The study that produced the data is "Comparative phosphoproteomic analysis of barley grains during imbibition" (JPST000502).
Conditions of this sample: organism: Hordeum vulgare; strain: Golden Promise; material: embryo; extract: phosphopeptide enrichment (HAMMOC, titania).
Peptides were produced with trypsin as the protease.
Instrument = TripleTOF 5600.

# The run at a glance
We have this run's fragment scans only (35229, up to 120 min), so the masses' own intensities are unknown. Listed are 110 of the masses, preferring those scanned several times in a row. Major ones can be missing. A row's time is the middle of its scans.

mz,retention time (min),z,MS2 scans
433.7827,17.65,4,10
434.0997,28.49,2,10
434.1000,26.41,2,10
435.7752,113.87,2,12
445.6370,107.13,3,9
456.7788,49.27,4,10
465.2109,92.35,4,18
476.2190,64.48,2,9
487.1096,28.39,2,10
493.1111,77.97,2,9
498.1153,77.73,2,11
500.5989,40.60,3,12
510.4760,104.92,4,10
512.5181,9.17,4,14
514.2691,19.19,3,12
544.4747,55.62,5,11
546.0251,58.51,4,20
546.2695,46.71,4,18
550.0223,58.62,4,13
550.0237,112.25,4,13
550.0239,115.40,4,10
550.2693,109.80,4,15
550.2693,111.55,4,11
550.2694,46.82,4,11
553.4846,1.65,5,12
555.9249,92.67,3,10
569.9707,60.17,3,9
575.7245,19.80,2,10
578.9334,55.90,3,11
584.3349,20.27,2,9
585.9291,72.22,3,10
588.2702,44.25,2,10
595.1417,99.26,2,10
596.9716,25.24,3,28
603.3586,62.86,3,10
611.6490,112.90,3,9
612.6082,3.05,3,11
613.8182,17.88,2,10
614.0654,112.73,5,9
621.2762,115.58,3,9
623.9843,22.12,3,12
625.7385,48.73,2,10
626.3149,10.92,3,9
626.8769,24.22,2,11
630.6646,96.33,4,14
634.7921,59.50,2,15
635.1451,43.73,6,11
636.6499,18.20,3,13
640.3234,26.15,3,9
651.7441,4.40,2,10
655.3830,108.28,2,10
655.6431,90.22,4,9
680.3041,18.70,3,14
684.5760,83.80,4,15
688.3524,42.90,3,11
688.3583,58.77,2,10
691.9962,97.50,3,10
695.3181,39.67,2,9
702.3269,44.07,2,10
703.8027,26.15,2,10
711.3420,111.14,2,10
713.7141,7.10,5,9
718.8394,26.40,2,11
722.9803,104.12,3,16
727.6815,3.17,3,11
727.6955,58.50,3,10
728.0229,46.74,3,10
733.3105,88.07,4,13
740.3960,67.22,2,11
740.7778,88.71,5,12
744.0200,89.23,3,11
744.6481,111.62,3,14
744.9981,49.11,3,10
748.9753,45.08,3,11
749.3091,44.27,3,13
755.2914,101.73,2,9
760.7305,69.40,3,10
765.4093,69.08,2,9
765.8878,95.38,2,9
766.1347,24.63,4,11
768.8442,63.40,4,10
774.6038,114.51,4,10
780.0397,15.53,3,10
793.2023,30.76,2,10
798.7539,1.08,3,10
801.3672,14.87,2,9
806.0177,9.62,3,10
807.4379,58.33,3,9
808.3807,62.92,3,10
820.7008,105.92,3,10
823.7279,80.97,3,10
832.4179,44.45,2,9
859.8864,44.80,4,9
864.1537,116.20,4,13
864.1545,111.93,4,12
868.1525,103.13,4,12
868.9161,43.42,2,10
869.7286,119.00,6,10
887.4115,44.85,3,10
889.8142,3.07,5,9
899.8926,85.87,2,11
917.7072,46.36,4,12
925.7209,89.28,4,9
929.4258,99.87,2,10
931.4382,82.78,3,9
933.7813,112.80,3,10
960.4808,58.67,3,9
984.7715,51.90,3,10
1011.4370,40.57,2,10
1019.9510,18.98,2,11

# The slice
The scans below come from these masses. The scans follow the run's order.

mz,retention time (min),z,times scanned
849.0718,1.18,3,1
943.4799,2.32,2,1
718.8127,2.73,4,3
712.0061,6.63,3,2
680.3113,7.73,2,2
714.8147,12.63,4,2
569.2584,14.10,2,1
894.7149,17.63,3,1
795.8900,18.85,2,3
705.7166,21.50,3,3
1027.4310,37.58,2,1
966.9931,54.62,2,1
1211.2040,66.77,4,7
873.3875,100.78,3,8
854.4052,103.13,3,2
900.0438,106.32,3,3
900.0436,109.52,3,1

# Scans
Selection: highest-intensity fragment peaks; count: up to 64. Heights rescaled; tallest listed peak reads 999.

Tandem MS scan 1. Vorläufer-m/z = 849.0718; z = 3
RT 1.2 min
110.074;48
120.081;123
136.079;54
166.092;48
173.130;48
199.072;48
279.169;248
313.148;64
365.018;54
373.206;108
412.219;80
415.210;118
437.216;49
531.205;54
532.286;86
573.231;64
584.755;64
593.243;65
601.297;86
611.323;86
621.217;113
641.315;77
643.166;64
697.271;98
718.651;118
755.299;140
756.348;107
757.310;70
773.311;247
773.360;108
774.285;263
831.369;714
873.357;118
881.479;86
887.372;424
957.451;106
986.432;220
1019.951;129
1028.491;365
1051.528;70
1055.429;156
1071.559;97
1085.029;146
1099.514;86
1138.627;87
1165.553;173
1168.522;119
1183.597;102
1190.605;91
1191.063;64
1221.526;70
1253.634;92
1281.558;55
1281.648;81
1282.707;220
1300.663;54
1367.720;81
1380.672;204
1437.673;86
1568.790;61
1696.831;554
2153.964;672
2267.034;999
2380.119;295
Interpretation: RGVSMGAT[Phospho]TNILVGGGDKDEDIIF
Chance of being right: 40%
Other possibilities: RGVS[Phospho]MGATTNILVGGGDKDEDIIF (35%); RGVSMGATT[Phospho]NILVGGGDKDEDIIF (15%)
Fragment assignments (top candidate): 279.169 y2+, 1165.553 y11+, 1055.429 b10+, 1168.522 b11+, 584.755 b11++, 641.315 b12++, 1380.672 b13+, 1437.673 b14+, 1019.951 b20++, 2153.964 b21+, 2267.034 b22+, 2380.119 b23+, 957.451 b10-H3PO4+, 1282.707 b13-H3PO4+, 1568.790 b17-H3PO4+, 1028.491 b21-H3PO4++, 1085.029 b22-H3PO4++, 120.081 imm. F

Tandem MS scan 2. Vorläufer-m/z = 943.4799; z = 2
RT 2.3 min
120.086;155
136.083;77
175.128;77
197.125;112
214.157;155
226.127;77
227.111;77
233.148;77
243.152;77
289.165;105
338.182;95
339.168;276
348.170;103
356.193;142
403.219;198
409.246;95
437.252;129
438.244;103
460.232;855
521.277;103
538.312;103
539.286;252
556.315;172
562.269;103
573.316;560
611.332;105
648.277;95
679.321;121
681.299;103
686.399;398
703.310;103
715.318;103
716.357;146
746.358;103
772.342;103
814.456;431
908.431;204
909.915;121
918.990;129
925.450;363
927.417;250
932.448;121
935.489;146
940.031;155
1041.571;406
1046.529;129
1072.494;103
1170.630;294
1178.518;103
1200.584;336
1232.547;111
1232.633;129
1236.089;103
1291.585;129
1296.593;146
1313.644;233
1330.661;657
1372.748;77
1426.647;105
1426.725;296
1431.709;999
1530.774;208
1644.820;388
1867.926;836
Interpretation: QINVTC[Carbamidomethyl]EVQQLLGNNR
Chance of being right: 99%
Fragment assignments: 289.165 y2+, 460.232 y4+, 573.316 y5+, 686.399 y6+, 814.456 y7+, 1041.571 y9+, 1170.630 y10+, 1330.661 y11+, 1431.709 y12+, 716.357 y12++, 1530.774 y13+, 1644.820 y14+, 356.193 b3+, 556.315 b5+, 1072.494 b9+, 1200.584 b10+, 1313.644 b11+, 1426.725 b12+, 338.182 b3-H2O+, 339.168 b3-NH3+, 437.252 b4-H2O+, 438.244 b4-NH3+, 538.312 b5-H2O+, 539.286 b5-NH3+, 927.417 b8-NH3+, 214.157 a2+

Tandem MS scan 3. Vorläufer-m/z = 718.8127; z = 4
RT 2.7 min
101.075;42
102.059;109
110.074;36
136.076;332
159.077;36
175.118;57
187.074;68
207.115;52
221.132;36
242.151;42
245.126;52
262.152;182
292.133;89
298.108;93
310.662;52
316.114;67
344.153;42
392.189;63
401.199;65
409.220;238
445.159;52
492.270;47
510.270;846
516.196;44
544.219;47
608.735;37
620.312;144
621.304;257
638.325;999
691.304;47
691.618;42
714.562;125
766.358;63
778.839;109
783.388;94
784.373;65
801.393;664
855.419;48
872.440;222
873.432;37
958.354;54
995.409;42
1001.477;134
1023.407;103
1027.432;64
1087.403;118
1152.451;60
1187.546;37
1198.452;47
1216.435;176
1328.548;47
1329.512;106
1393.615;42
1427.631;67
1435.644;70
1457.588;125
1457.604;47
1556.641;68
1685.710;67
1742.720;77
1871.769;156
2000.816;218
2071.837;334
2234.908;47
Interpretation: M[Oxidation]DRC[Glutathione]FLELQVEGEEAYQTFSR
Chance of being right: 85%
Other possibilities: something unlisted (15%)
Fragment assignments: 175.118 y1+, 262.152 y2+, 409.220 y3+, 510.270 y4+, 638.325 y5+, 801.393 y6+, 401.199 y6++, 872.440 y7+, 1001.477 y8+, 1187.546 y10+, 1087.403 b6+, 1216.435 b7+, 608.735 b7++, 1329.512 b8+, 1457.588 b9+, 1556.641 b10+, 778.839 b10++, 1685.710 b11+, 1742.720 b12+, 1871.769 b13+, 2000.816 b14+, 2071.837 b15+, 2234.908 b16+, 245.126 y2-NH3+, 392.189 y3-NH3+, 620.312 y5-H2O+, 621.304 y5-NH3+, 310.662 y5-H2O++, 783.388 y6-H2O+, 784.373 y6-NH3+, 1023.407 b6-CH4SO+, 1152.451 b7-CH4SO+, 1198.452 b7-H2O+, 1027.432 b15-H2O++, 714.562 precursor-NH3++++, 159.077 internal EG-CO, 187.074 internal EG, 242.151 internal LQ, 316.114 internal EGE, 445.159 internal EGEE, 136.076 imm. Y

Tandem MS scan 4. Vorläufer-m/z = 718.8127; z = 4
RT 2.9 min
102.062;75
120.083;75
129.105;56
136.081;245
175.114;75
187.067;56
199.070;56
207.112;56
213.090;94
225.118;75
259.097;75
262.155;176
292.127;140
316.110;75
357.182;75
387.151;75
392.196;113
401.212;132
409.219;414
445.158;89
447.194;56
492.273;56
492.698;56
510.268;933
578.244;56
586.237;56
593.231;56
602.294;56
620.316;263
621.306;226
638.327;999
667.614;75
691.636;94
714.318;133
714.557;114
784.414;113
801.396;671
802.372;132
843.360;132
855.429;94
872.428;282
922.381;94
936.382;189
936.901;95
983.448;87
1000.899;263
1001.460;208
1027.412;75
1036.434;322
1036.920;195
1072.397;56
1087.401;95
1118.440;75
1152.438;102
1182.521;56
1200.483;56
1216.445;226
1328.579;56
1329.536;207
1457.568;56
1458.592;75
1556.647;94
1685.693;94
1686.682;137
Same precursor as scan 3 and at about the same time. Recurring here: that scan's b11+, y2+, y3+, y4+, y5+, y6+, y7+ and y8+.
Interpretation: M[Oxidation]DRC[Glutathione]FLELQVEGEEAYQTFSR
Chance of being right: 85%
Other possibilities: something unlisted (15%)
Fragment assignments: 262.155 y2+, 409.219 y3+, 510.268 y4+, 638.327 y5+, 801.396 y6+, 872.428 y7+, 1001.460 y8+, 1087.401 b6+, 1216.445 b7+, 1329.536 b8+, 1457.568 b9+, 1556.647 b10+, 1685.693 b11+, 843.360 b11++, 936.382 b13++, 1000.899 b14++, 1036.434 b15++, 392.196 y3-NH3+, 620.316 y5-H2O+, 621.306 y5-NH3+, 983.448 y8-H2O+, 199.070 b2-CH4SO+, 1027.412 b15-H2O++, 714.318 precursor-H2O++++, 714.557 precursor-NH3++++, 292.127 internal YQ, 387.151 internal GEEA, 445.158 internal EGEE, 120.083 imm. F

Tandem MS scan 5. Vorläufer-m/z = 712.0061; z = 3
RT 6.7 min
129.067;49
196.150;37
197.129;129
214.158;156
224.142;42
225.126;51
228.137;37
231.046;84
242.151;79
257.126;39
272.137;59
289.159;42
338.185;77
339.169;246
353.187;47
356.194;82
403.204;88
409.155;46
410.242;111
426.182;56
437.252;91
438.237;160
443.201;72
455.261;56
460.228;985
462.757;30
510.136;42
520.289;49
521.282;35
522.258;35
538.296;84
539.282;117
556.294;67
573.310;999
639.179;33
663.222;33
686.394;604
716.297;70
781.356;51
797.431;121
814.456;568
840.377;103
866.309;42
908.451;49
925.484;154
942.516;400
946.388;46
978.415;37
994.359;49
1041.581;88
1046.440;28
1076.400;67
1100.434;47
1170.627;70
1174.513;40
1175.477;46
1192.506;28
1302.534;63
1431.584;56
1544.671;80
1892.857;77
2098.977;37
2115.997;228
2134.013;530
Against scan 2, this peptide measures about 248.05 Da heavier. The peaks in common include that scan's b3+, y2+, y4+, y5+, y6+, y7+, y9+ and y10+. Shifted by that mass, divided by the ion's charge: that scan's y12++ to 840.377, y14+ to 1892.857.
Interpretation: QINVTC[Glutathione]EVQQLLGNNR
Chance of being right: 90%
Fragment assignments: 289.159 y2+, 403.204 y3+, 460.228 y4+, 573.310 y5+, 686.394 y6+, 814.456 y7+, 942.516 y8+, 1041.581 y9+, 1170.627 y10+, 840.377 y12++, 1892.857 y14+, 242.151 b2+, 356.194 b3+, 455.261 b4+, 1192.506 b8+, 272.137 y2-NH3+, 443.201 y4-NH3+, 797.431 y7-NH3+, 925.484 y8-NH3+, 224.142 b2-H2O+, 225.126 b2-NH3+, 338.185 b3-H2O+, 339.169 b3-NH3+, 437.252 b4-H2O+, 438.237 b4-NH3+, 538.296 b5-H2O+, 539.282 b5-NH3+, 946.388 b6-H2O+, 1076.400 b7-NH3+, 1175.477 b8-NH3+, 1302.534 b9-H2O+, 1431.584 b10-NH3+, 1544.671 b11-NH3+, 214.158 a2+, 2134.013 precursor+, 228.137 internal IN, 257.126 internal QQ, 510.136 internal TC[Glutathione], 639.179 internal TC[Glutathione]E

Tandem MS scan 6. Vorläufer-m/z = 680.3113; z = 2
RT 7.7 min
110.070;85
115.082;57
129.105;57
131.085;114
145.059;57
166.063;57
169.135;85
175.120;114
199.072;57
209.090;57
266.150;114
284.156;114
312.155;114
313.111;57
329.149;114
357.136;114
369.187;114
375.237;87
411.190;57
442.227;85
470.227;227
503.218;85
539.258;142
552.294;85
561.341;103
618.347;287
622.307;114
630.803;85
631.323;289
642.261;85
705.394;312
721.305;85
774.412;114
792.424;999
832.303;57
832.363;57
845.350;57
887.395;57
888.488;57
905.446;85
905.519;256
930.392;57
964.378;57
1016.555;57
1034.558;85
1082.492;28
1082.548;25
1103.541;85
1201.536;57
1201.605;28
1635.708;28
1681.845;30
Interpretation: SAS[Phospho]ELSSGSVSLR
Chance of being right: 85%
Other possibilities: S[Phospho]ASELSSGSVSLR (15%)
Fragment assignments (top candidate): 175.120 y1+, 375.237 y3+, 561.341 y5+, 618.347 y6+, 705.394 y7+, 792.424 y8+, 905.519 y9+, 1034.558 y10+, 1201.536 y11+, 774.412 y8-H2O+, 888.488 y9-NH3+, 1016.555 y10-H2O+, 552.294 y11-H3PO4++, 357.136 b4-H3PO4+, 470.227 b5-H3PO4+, 887.395 b10-H3PO4+, 631.323 precursor-H3PO4++

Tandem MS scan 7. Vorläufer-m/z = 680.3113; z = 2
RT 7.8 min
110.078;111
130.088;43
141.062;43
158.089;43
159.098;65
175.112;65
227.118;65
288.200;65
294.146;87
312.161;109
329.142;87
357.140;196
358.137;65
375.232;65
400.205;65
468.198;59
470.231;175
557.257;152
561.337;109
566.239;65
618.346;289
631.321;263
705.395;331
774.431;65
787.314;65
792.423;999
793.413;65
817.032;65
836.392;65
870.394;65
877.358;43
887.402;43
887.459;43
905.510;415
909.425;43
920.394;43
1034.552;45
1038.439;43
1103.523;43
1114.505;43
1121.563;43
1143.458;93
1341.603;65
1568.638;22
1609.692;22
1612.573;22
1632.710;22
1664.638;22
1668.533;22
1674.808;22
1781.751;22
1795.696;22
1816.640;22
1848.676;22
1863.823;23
Same precursor as scan 6 and at about the same time. A modification may sit on another residue here, which would move the fragments between the two sites. Recurring here: that scan's y3+, y5+, y6+, y7+, y8+, y9+ and y10+.
Interpretation: S[Phospho]ASELSSGSVSLR
Chance of being right: 98%
Fragment assignments: 288.200 y2+, 375.232 y3+, 561.337 y5+, 618.346 y6+, 705.395 y7+, 792.423 y8+, 905.510 y9+, 1034.552 y10+, 1121.563 y11+, 158.089 y1-NH3+, 357.140 b4-H3PO4+, 470.231 b5-H3PO4+, 557.257 b6-H3PO4+, 887.402 b10-H3PO4+, 631.321 precursor-H3PO4++

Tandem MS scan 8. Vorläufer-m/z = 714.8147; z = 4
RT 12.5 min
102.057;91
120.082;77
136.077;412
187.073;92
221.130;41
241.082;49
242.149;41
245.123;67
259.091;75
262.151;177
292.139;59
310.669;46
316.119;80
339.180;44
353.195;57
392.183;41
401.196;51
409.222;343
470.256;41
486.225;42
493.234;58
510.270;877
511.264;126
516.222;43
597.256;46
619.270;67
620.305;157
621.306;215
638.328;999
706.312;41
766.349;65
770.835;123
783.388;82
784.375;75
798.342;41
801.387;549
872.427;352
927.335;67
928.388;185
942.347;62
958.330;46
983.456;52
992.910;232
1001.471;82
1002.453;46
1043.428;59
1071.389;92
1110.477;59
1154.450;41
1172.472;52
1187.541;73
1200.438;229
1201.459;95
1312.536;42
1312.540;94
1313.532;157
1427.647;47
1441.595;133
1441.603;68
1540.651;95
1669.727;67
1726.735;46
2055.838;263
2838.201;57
Against scan 3, this peptide measures about 15.99 Da lighter. The peaks in common include that scan's y3+, y4+, y5+, y6+, y6++, y7+, y8+ and y10+. Shifted by that mass: that scan's b6+ to 1071.389, b7+ to 1200.438, b8+ to 1313.532, b9+ to 1441.595, b10+ to 1540.651.
Interpretation: MDRC[Glutathione]FLELQVEGEEAYQTFSR
Chance of being right: 80%
Other possibilities: something unlisted (20%)
Fragment assignments: 262.151 y2+, 409.222 y3+, 510.270 y4+, 638.328 y5+, 801.387 y6+, 401.196 y6++, 872.427 y7+, 1001.471 y8+, 1187.541 y10+, 958.330 b5+, 1071.389 b6+, 1200.438 b7+, 1313.532 b8+, 1441.595 b9+, 1540.651 b10+, 770.835 b10++, 1669.727 b11+, 1726.735 b12+, 928.388 b13++, 992.910 b14++, 2055.838 b15+, 245.123 y2-NH3+, 493.234 y4-NH3+, 620.305 y5-H2O+, 621.306 y5-NH3+, 783.388 y6-H2O+, 784.375 y6-NH3+, 983.456 y8-H2O+, 187.073 internal EG, 241.082 internal EE-H2O, 242.149 internal LQ, 259.091 internal EE, 120.082 imm. F, 136.077 imm. Y

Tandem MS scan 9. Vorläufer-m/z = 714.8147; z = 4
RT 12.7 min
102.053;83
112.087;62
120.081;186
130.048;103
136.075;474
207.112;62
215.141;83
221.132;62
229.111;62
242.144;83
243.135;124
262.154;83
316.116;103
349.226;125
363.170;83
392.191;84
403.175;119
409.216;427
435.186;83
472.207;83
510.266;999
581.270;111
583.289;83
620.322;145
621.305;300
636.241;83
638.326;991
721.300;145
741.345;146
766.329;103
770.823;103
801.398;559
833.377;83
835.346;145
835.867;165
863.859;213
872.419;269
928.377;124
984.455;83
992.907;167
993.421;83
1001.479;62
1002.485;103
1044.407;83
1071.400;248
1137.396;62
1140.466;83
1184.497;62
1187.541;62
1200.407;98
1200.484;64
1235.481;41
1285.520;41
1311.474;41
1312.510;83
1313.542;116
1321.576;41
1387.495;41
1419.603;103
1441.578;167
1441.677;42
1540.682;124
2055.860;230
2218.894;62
Against scan 3, the neutral mass is about 15.99 Da lighter. Recurring here: scan 3's y2+, y3+, y4+, y5+, y6+, y8+ and y10+. Moved by the same mass: scan 3's b6+ to 1071.400, b8+ to 1313.542, b9+ to 1441.578, b10+ to 1540.682, b15+ to 2055.860.
Interpretation: MDRC[Glutathione]FLELQVEGEEAYQTFSR
Chance of being right: 85%
Other possibilities: something unlisted (15%)
Fragment assignments: 262.154 y2+, 409.216 y3+, 510.266 y4+, 638.326 y5+, 801.398 y6+, 872.419 y7+, 1001.479 y8+, 1187.541 y10+, 403.175 b3+, 1071.400 b6+, 1313.542 b8+, 1441.578 b9+, 721.300 b9++, 1540.682 b10+, 770.823 b10++, 835.346 b11++, 863.859 b12++, 928.377 b13++, 992.907 b14++, 2055.860 b15+, 2218.894 b16+, 392.191 y3-NH3+, 620.322 y5-H2O+, 621.305 y5-NH3+, 984.455 y8-NH3+, 215.141 internal LE-CO, 243.135 internal LE, 316.116 internal EGE, 112.087 imm. R-NH3, 120.081 imm. F, 136.075 imm. Y

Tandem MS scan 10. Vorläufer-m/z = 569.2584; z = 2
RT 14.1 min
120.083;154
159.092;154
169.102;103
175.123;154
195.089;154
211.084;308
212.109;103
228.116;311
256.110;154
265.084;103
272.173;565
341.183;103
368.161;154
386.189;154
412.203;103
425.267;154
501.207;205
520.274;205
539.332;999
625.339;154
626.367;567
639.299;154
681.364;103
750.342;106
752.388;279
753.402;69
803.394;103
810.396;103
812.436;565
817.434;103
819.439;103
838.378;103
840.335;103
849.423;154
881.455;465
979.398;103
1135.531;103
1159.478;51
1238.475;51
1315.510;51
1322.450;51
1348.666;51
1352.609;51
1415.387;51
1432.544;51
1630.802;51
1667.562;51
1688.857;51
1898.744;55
Interpretation: SAS[Phospho]WSPAVPR
Chance of being right: 70%
Other possibilities: S[Phospho]ASWSPAVPR (25%)
Fragment assignments (top candidate): 272.173 y2+, 539.332 y5+, 626.367 y6+, 812.436 y7+, 881.455 y8-H3PO4+, 501.207 b5-H3PO4+, 520.274 precursor-H3PO4++, 159.092 imm. W

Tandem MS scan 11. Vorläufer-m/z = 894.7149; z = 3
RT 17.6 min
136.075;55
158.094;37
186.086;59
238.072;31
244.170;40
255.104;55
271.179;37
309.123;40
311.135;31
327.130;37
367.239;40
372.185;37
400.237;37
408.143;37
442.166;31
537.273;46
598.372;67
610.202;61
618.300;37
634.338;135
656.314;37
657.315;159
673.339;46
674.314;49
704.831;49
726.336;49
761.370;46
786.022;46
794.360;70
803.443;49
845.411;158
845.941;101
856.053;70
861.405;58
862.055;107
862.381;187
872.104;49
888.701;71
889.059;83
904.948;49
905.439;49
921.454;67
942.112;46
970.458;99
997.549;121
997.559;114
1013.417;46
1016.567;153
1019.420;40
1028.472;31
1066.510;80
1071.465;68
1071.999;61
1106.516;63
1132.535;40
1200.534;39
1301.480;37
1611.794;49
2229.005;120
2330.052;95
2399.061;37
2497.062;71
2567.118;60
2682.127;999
Interpretation: NAS[Phospho]TSSDMSSLASQGT[Phospho]PSNSAPLRR
Chance of being right: 35%
Other possibilities: NASTS[Phospho]SDMSSLASQGT[Phospho]PSNSAPLRR (20%); NAST[Phospho]SSDMSSLASQGT[Phospho]PSNSAPLRR (10%); NASTSS[Phospho]DMSSLASQGT[Phospho]PSNSAPLRR (10%); something unlisted (25%)
Fragment assignments (top candidate): 271.179 y4++, 997.549 y9+, 618.300 y11++, 761.370 y14++, 861.405 y16++, 904.948 y17++, 970.458 y18++, 1071.465 y20++, 2229.005 y21+, 2330.052 y22+, 2497.062 y23+, 186.086 b2+, 921.454 y18-H3PO4++, 2399.061 y23-H3PO4+, 255.104 b3-H3PO4+, 1301.480 b13-H2O+, 158.094 a2+, 862.055 precursor-H3PO4+++, 888.701 precursor-H2O+++, 2682.127 precursor+

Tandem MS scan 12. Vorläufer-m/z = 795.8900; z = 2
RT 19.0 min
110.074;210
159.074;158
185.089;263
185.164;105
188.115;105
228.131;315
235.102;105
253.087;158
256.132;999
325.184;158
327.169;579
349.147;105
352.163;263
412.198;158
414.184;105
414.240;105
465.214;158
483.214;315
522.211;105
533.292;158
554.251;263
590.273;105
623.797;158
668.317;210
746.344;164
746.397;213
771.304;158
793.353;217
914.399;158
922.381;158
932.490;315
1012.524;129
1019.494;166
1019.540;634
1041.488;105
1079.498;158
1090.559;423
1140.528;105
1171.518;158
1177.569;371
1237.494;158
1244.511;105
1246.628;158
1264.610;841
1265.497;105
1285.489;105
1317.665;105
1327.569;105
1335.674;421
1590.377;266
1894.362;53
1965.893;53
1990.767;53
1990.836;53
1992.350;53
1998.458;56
Interpretation: [Acetyl]-AAAASSASSVHDFTVK
Chance of being right: 99%
Fragment assignments: 746.397 y6+, 932.490 y8+, 1019.540 y9+, 1090.559 y10+, 1177.569 y11+, 1264.610 y12+, 1335.674 y13+, 185.089 b2+, 256.132 b3+, 327.169 b4+, 746.344 b9+, 1246.628 y12-H2O+, 623.797 y12-H2O++, 1317.665 y13-H2O+, 483.214 b6-H2O+, 554.251 b7-H2O+, 1079.498 b12-H2O+, 1327.569 b14-H2O+, 228.131 a3+, 352.163 internal VHD, 110.074 imm. H

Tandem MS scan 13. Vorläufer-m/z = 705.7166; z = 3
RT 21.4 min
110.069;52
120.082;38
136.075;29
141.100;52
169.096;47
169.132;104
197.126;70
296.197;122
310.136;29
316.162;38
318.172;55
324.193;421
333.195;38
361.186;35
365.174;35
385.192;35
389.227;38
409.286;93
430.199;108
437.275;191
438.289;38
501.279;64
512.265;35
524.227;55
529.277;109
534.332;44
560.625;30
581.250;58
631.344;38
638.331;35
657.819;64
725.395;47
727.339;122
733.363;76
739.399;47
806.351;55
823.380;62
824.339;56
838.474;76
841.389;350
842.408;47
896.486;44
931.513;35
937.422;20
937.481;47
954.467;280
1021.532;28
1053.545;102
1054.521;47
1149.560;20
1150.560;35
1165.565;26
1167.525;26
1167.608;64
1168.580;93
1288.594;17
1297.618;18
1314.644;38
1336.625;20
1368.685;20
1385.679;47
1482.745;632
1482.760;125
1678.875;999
Interpretation: [Gln->pyro-Glu]-QLVLPVPAFNVINGGSHAGNK
Chance of being right: 99%
Fragment assignments: 318.172 y3+, 727.339 y8+, 841.389 y9+, 954.467 y10+, 1053.545 y11+, 1167.608 y12+, 1314.644 y13+, 657.819 y13++, 1385.679 y14+, 1482.745 y15+, 1678.875 y17+, 896.486 y18++, 324.193 b3+, 437.275 b4+, 534.332 b5+, 823.380 y9-H2O+, 1149.560 y12-H2O+, 1150.560 y12-NH3+, 1297.618 y13-NH3+, 1368.685 y14-NH3+, 733.363 y15-NH3++, 937.481 y19-NH3++, 931.513 b9-NH3+, 197.126 a2+, 296.197 a3+, 141.100 internal PA-CO, 169.096 internal PA, 361.186 internal FNV, 529.277 internal PAFNV, 110.069 imm. H, 120.082 imm. F

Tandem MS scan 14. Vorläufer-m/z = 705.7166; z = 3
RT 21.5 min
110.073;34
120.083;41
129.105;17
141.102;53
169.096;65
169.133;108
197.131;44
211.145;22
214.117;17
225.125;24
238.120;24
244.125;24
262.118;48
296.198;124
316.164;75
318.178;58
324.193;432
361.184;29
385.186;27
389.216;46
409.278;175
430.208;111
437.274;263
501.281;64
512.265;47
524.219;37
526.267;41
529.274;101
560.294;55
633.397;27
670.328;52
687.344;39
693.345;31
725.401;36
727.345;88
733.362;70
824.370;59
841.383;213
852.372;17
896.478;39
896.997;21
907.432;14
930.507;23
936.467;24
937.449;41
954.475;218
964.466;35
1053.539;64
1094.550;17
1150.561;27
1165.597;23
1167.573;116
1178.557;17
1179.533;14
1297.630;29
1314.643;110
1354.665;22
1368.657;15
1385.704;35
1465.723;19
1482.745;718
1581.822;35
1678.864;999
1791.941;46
The same precursor as scan 13 and at about the same time. Recurring here: that scan's y9+, y10+, y11+, y13+, y14+, y15+, y17+ and y18++.
Interpretation: [Gln->pyro-Glu]-QLVLPVPAFNVINGGSHAGNK
Chance of being right: 99%
Fragment assignments: 318.178 y3+, 389.216 y4+, 526.267 y5+, 670.328 y7+, 727.345 y8+, 841.383 y9+, 954.475 y10+, 1053.539 y11+, 1167.573 y12+, 1314.643 y13+, 1385.704 y14+, 693.345 y14++, 1482.745 y15+, 1581.822 y16+, 1678.864 y17+, 1791.941 y18+, 896.478 y18++, 225.125 b2+, 324.193 b3+, 437.274 b4+, 633.397 b6+, 244.125 y2-NH3+, 824.370 y9-NH3+, 936.467 y10-H2O+, 937.449 y10-NH3+, 1150.561 y12-NH3+, 1297.630 y13-NH3+, 1368.657 y14-NH3+, 1465.723 y15-NH3+, 733.362 y15-NH3++, 197.131 a2+, 296.198 a3+, 409.278 a4+, 141.102 internal PA-CO, 169.096 internal PA, 211.145 internal LP, 214.117 internal NV, 262.118 internal FN, 316.164 internal PAF, 361.184 internal FNV, 430.208 internal PAFN, 529.274 internal PAFNV, 110.073 imm. H, 120.083 imm. F

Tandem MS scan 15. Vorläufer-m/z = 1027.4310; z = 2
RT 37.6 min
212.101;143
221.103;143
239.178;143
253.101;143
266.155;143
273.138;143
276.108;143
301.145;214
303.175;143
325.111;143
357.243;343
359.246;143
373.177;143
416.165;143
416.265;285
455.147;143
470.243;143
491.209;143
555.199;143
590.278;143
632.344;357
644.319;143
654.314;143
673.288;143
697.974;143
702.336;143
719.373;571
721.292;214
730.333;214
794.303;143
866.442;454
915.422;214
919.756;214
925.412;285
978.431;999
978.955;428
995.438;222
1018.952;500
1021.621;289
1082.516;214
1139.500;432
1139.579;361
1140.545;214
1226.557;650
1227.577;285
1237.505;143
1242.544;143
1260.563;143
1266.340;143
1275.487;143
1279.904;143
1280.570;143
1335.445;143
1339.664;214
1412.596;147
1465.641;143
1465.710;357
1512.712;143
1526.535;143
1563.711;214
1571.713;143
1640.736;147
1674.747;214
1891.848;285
Interpretation: M[Oxidation]QSQGS[Phospho]LSGSEFSSELQR
Chance of being right: 90%
Other possibilities: M[Oxidation]QS[Phospho]QGSLSGSEFSSELQR (10%)
Fragment assignments (top candidate): 303.175 y2+, 416.265 y3+, 632.344 y5+, 719.373 y6+, 866.442 y7+, 1082.516 y9+, 1226.557 y11+, 1339.664 y12+, 276.108 b2+, 702.336 y6-NH3+, 1465.710 y14-H3PO4+, 730.333 b7-H3PO4+, 1237.505 b12-H3PO4+, 978.431 precursor-H3PO4++, 995.438 precursor-CH4SO++

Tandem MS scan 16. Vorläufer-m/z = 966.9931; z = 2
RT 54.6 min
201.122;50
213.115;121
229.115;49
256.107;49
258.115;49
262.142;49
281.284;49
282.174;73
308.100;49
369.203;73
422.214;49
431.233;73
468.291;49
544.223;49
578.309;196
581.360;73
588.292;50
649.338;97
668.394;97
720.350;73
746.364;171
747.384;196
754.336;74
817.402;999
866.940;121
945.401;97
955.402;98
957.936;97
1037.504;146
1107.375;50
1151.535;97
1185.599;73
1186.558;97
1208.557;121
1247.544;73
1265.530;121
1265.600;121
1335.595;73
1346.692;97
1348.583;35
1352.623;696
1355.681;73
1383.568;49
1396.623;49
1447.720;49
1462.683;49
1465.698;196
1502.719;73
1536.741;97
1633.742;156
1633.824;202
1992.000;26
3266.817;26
Interpretation: SIVPAISGGNSETAAFANAR
Chance of being right: 98%
Fragment assignments: 431.233 y4+, 578.309 y5+, 649.338 y6+, 1037.504 y10+, 1151.535 y11+, 1208.557 y12+, 1265.600 y13+, 1352.623 y14+, 1465.698 y15+, 1536.741 y16+, 1633.824 y17+, 817.402 y17++, 866.940 y18++, 201.122 b2+, 468.291 b5+, 581.360 b6+, 668.394 b7+, 1355.681 b15+, 1502.719 b16+, 1335.595 y14-NH3+, 1447.720 y15-H2O+

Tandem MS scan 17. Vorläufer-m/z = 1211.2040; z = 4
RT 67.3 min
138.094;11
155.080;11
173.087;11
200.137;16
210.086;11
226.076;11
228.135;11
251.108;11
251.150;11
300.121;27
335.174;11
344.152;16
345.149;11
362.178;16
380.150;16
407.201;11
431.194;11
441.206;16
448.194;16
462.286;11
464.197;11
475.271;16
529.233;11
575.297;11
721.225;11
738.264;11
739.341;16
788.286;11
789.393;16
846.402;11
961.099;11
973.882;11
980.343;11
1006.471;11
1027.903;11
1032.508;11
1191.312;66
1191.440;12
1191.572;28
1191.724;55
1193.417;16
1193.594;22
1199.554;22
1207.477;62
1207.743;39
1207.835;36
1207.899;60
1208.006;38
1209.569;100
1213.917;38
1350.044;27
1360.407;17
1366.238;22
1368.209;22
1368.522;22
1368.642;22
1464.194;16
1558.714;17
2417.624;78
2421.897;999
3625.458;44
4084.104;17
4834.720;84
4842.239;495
Interpretation: no peptide assigned

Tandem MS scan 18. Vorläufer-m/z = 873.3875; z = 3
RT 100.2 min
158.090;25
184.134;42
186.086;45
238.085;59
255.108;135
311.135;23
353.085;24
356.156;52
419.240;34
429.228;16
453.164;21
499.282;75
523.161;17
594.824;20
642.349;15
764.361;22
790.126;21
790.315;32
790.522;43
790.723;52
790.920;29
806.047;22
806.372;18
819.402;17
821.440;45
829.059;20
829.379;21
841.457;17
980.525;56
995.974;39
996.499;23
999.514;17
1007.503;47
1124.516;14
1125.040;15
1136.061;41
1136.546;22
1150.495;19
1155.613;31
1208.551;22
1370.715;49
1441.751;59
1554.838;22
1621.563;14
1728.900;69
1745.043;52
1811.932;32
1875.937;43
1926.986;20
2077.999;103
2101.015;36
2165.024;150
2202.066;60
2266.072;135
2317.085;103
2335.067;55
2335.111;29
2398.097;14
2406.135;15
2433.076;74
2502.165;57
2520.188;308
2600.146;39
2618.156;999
Interpretation: NAS[Phospho]TSSDM[Oxidation]SSLASQGTPSNSAPLRR
Chance of being right: 95%
Fragment assignments: 499.282 y9++, 1155.613 y11+, 642.349 y12++, 1370.715 y13+, 1441.751 y14+, 1554.838 y15+, 821.440 y16++, 1728.900 y17+, 1875.937 y18+, 2077.999 y20+, 2165.024 y21+, 2266.072 y22+, 2433.076 y23+, 186.086 b2+, 353.085 b3+, 980.525 y9-NH3+, 1811.932 y18-CH4SO+, 2202.066 y22-CH4SO+, 2335.111 y23-H3PO4+, 2406.135 y24-H3PO4+, 255.108 b3-H3PO4+, 356.156 b4-H3PO4+, 523.161 b5-H2O+, 158.090 a2+, 2618.156 precursor+

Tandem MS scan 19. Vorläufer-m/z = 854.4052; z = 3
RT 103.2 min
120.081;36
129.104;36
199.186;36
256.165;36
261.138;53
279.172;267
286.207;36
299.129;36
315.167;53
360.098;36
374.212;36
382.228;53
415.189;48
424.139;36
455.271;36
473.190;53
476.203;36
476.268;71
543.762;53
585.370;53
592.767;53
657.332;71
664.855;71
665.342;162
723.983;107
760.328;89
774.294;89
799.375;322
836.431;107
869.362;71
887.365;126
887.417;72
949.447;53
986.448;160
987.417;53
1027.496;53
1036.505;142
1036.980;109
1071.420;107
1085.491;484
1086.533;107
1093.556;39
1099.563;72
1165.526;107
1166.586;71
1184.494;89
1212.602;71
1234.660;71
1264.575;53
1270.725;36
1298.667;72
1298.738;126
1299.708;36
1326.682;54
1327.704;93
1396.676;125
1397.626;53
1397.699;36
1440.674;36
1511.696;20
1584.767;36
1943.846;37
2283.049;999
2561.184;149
Interpretation: RGVS[Phospho]M[Oxidation]GATTNILVGGGDKDEDIIF
Chance of being right: 40%
Other possibilities: RGVSM[Oxidation]GAT[Phospho]TNILVGGGDKDEDIIF (30%); RGVSM[Oxidation]GATT[Phospho]NILVGGGDKDEDIIF (20%)
Fragment assignments (top candidate): 279.172 y2+, 1165.526 y11+, 1071.420 b10+, 1184.494 b11+, 592.767 b11++, 1396.676 b13+, 1085.491 b21++, 2283.049 b22+, 382.228 b4-H3PO4+, 1086.533 b11-H3PO4+, 543.762 b11-H3PO4++, 1298.667 b13-H3PO4+, 1584.767 b17-H3PO4+, 1036.505 b21-H3PO4++, 473.190 internal DEDI, 120.081 imm. F

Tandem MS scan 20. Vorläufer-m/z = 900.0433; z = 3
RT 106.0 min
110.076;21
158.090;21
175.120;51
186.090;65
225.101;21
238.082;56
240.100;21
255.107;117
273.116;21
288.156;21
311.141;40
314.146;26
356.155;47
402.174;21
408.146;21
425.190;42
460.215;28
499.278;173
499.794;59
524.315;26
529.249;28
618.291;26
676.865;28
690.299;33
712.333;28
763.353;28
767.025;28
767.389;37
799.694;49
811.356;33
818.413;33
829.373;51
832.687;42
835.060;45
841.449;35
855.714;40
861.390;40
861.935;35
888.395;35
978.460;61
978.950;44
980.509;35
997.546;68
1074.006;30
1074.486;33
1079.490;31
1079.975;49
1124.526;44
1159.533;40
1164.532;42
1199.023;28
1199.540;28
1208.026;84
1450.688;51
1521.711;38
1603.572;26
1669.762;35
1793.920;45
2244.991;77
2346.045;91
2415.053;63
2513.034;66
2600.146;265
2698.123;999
Interpretation: NAST[Phospho]SSDM[Oxidation]SSLASQGT[Phospho]PSNSAPLRR
Chance of being right: 45%
Other possibilities: NAS[Phospho]TSSDM[Oxidation]SSLASQGT[Phospho]PSNSAPLRR (25%); NASTS[Phospho]SDM[Oxidation]SSLASQGT[Phospho]PSNSAPLRR (10%); something unlisted (20%)
Fragment assignments (top candidate): 175.120 y1+, 997.546 y9+, 499.278 y9++, 618.291 y11++, 1450.688 y13+, 1521.711 y14+, 978.460 y18++, 1079.490 y20++, 2244.991 y21+, 2513.034 y23+, 186.090 b2+, 273.116 b3+, 980.509 y9-NH3+, 676.865 y13-H3PO4++, 1074.006 y21-H3PO4++, 1164.532 y22-H3PO4++, 2415.053 y23-H3PO4+, 1208.026 y23-H3PO4++, 255.107 b3-H2O+, 356.155 b4-H3PO4+, 1603.572 b16-H3PO4+, 158.090 a2+, 2698.123 precursor+, 288.156 internal SSL

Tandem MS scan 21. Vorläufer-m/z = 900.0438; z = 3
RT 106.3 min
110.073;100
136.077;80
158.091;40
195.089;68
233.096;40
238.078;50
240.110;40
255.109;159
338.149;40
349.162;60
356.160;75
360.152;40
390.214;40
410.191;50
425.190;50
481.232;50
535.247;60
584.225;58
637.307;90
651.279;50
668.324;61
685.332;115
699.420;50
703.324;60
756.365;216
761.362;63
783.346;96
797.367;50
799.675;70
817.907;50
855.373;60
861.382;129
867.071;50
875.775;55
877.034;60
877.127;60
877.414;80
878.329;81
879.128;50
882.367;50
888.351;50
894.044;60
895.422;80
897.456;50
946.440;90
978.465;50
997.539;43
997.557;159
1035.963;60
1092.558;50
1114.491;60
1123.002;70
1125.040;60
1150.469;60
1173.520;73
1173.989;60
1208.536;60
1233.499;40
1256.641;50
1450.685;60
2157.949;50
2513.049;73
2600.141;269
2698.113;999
Against scan 18, the neutral mass is about 79.97 Da heavier. Shifted by that mass: scan 18's y13+ to 1450.685, y20+ to 2157.949, y23+ to 2513.049.
Interpretation: NAS[Phospho]TSSDM[Oxidation]SSLASQGT[Phospho]PSNSAPLRR
Chance of being right: 60%
Other possibilities: NAS[Phospho]TSSDM[Oxidation]SSLAS[Phospho]QGTPSNSAPLRR (20%); NAST[Phospho]SSDM[Oxidation]SSLASQGT[Phospho]PSNSAPLRR (5%); something unlisted (15%)
Fragment assignments (top candidate): 699.420 y6+, 997.557 y9+, 1450.685 y13+, 761.362 y14++, 817.907 y15++, 978.465 y18++, 1035.963 y19++, 2157.949 y20+, 1123.002 y21++, 1173.520 y22++, 2513.049 y23+, 1114.491 y21-NH3++, 255.109 b3-H3PO4+, 356.160 b4-H3PO4+, 1150.469 b12-H3PO4+, 158.091 a2+, 894.044 precursor-H2O+++, 2698.113 precursor+, 360.152 internal SNSA

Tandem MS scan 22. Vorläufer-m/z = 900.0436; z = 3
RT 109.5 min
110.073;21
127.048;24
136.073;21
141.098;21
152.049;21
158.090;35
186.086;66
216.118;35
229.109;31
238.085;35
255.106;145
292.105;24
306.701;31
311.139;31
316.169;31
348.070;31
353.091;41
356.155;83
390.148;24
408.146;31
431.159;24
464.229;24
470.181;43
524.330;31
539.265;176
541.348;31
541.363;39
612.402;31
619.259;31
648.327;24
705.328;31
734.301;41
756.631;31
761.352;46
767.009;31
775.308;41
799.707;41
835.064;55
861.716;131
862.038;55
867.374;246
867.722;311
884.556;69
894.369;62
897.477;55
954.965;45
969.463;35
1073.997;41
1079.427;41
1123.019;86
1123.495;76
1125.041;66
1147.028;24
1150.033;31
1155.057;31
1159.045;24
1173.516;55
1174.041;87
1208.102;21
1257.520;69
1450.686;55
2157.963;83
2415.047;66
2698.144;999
Interpretation: NAS[Phospho]TSSDM[Oxidation]SSLASQGTPS[Phospho]NSAPLRR
Chance of being right: 45%
Other possibilities: NAS[Phospho]TSSDM[Oxidation]SSLASQGTPSNS[Phospho]APLRR (35%); something unlisted (20%)
Fragment assignments (top candidate): 541.363 y4+, 612.402 y5+, 306.701 y5++, 539.265 y9++, 1450.686 y13+, 761.352 y14++, 2157.963 y20+, 1123.019 y21++, 1173.516 y22++, 862.038 y24+++, 186.086 b2+, 353.091 b3+, 524.330 y4-NH3+, 969.463 y18-H2O++, 1073.997 y21-H3PO4++, 2415.047 y23-H3PO4+, 255.106 b3-H3PO4+, 356.155 b4-H3PO4+, 1079.427 b11-H3PO4+, 158.090 a2+, 867.374 precursor-H3PO4+++, 894.369 precursor-NH3+++

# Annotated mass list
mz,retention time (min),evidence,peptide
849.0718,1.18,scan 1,RGVSMGAT[Phospho]TNILVGGGDKDEDIIF (site uncertain)
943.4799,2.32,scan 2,QINVTC[Carbamidomethyl]EVQQLLGNNR
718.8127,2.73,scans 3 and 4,M[Oxidation]DRC[Glutathione]FLELQVEGEEAYQTFSR
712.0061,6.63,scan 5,QINVTC[Glutathione]EVQQLLGNNR
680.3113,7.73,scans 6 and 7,S[Phospho]ASELSSGSVSLR
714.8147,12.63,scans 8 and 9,MDRC[Glutathione]FLELQVEGEEAYQTFSR
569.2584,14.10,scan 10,SAS[Phospho]WSPAVPR (site uncertain)
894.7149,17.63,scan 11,NAS[Phospho]TSSDMSSLASQGT[Phospho]PSNSAPLRR (only a guess)
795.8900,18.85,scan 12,[Acetyl]-AAAASSASSVHDFTVK
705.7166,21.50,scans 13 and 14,[Gln->pyro-Glu]-QLVLPVPAFNVINGGSHAGNK
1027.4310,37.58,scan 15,M[Oxidation]QSQGS[Phospho]LSGSEFSSELQR (site uncertain)
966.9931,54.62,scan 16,SIVPAISGGNSETAAFANAR
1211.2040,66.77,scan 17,unlabelled
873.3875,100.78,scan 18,NAS[Phospho]TSSDM[Oxidation]SSLASQGTPSNSAPLRR
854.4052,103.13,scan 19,RGVS[Phospho]M[Oxidation]GATTNILVGGGDKDEDIIF (site uncertain)
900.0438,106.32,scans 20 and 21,NAS[Phospho]TSSDM[Oxidation]SSLASQGT[Phospho]PSNSAPLRR (site uncertain)
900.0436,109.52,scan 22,NAS[Phospho]TSSDM[Oxidation]SSLASQGTPS[Phospho]NSAPLRR (only a guess)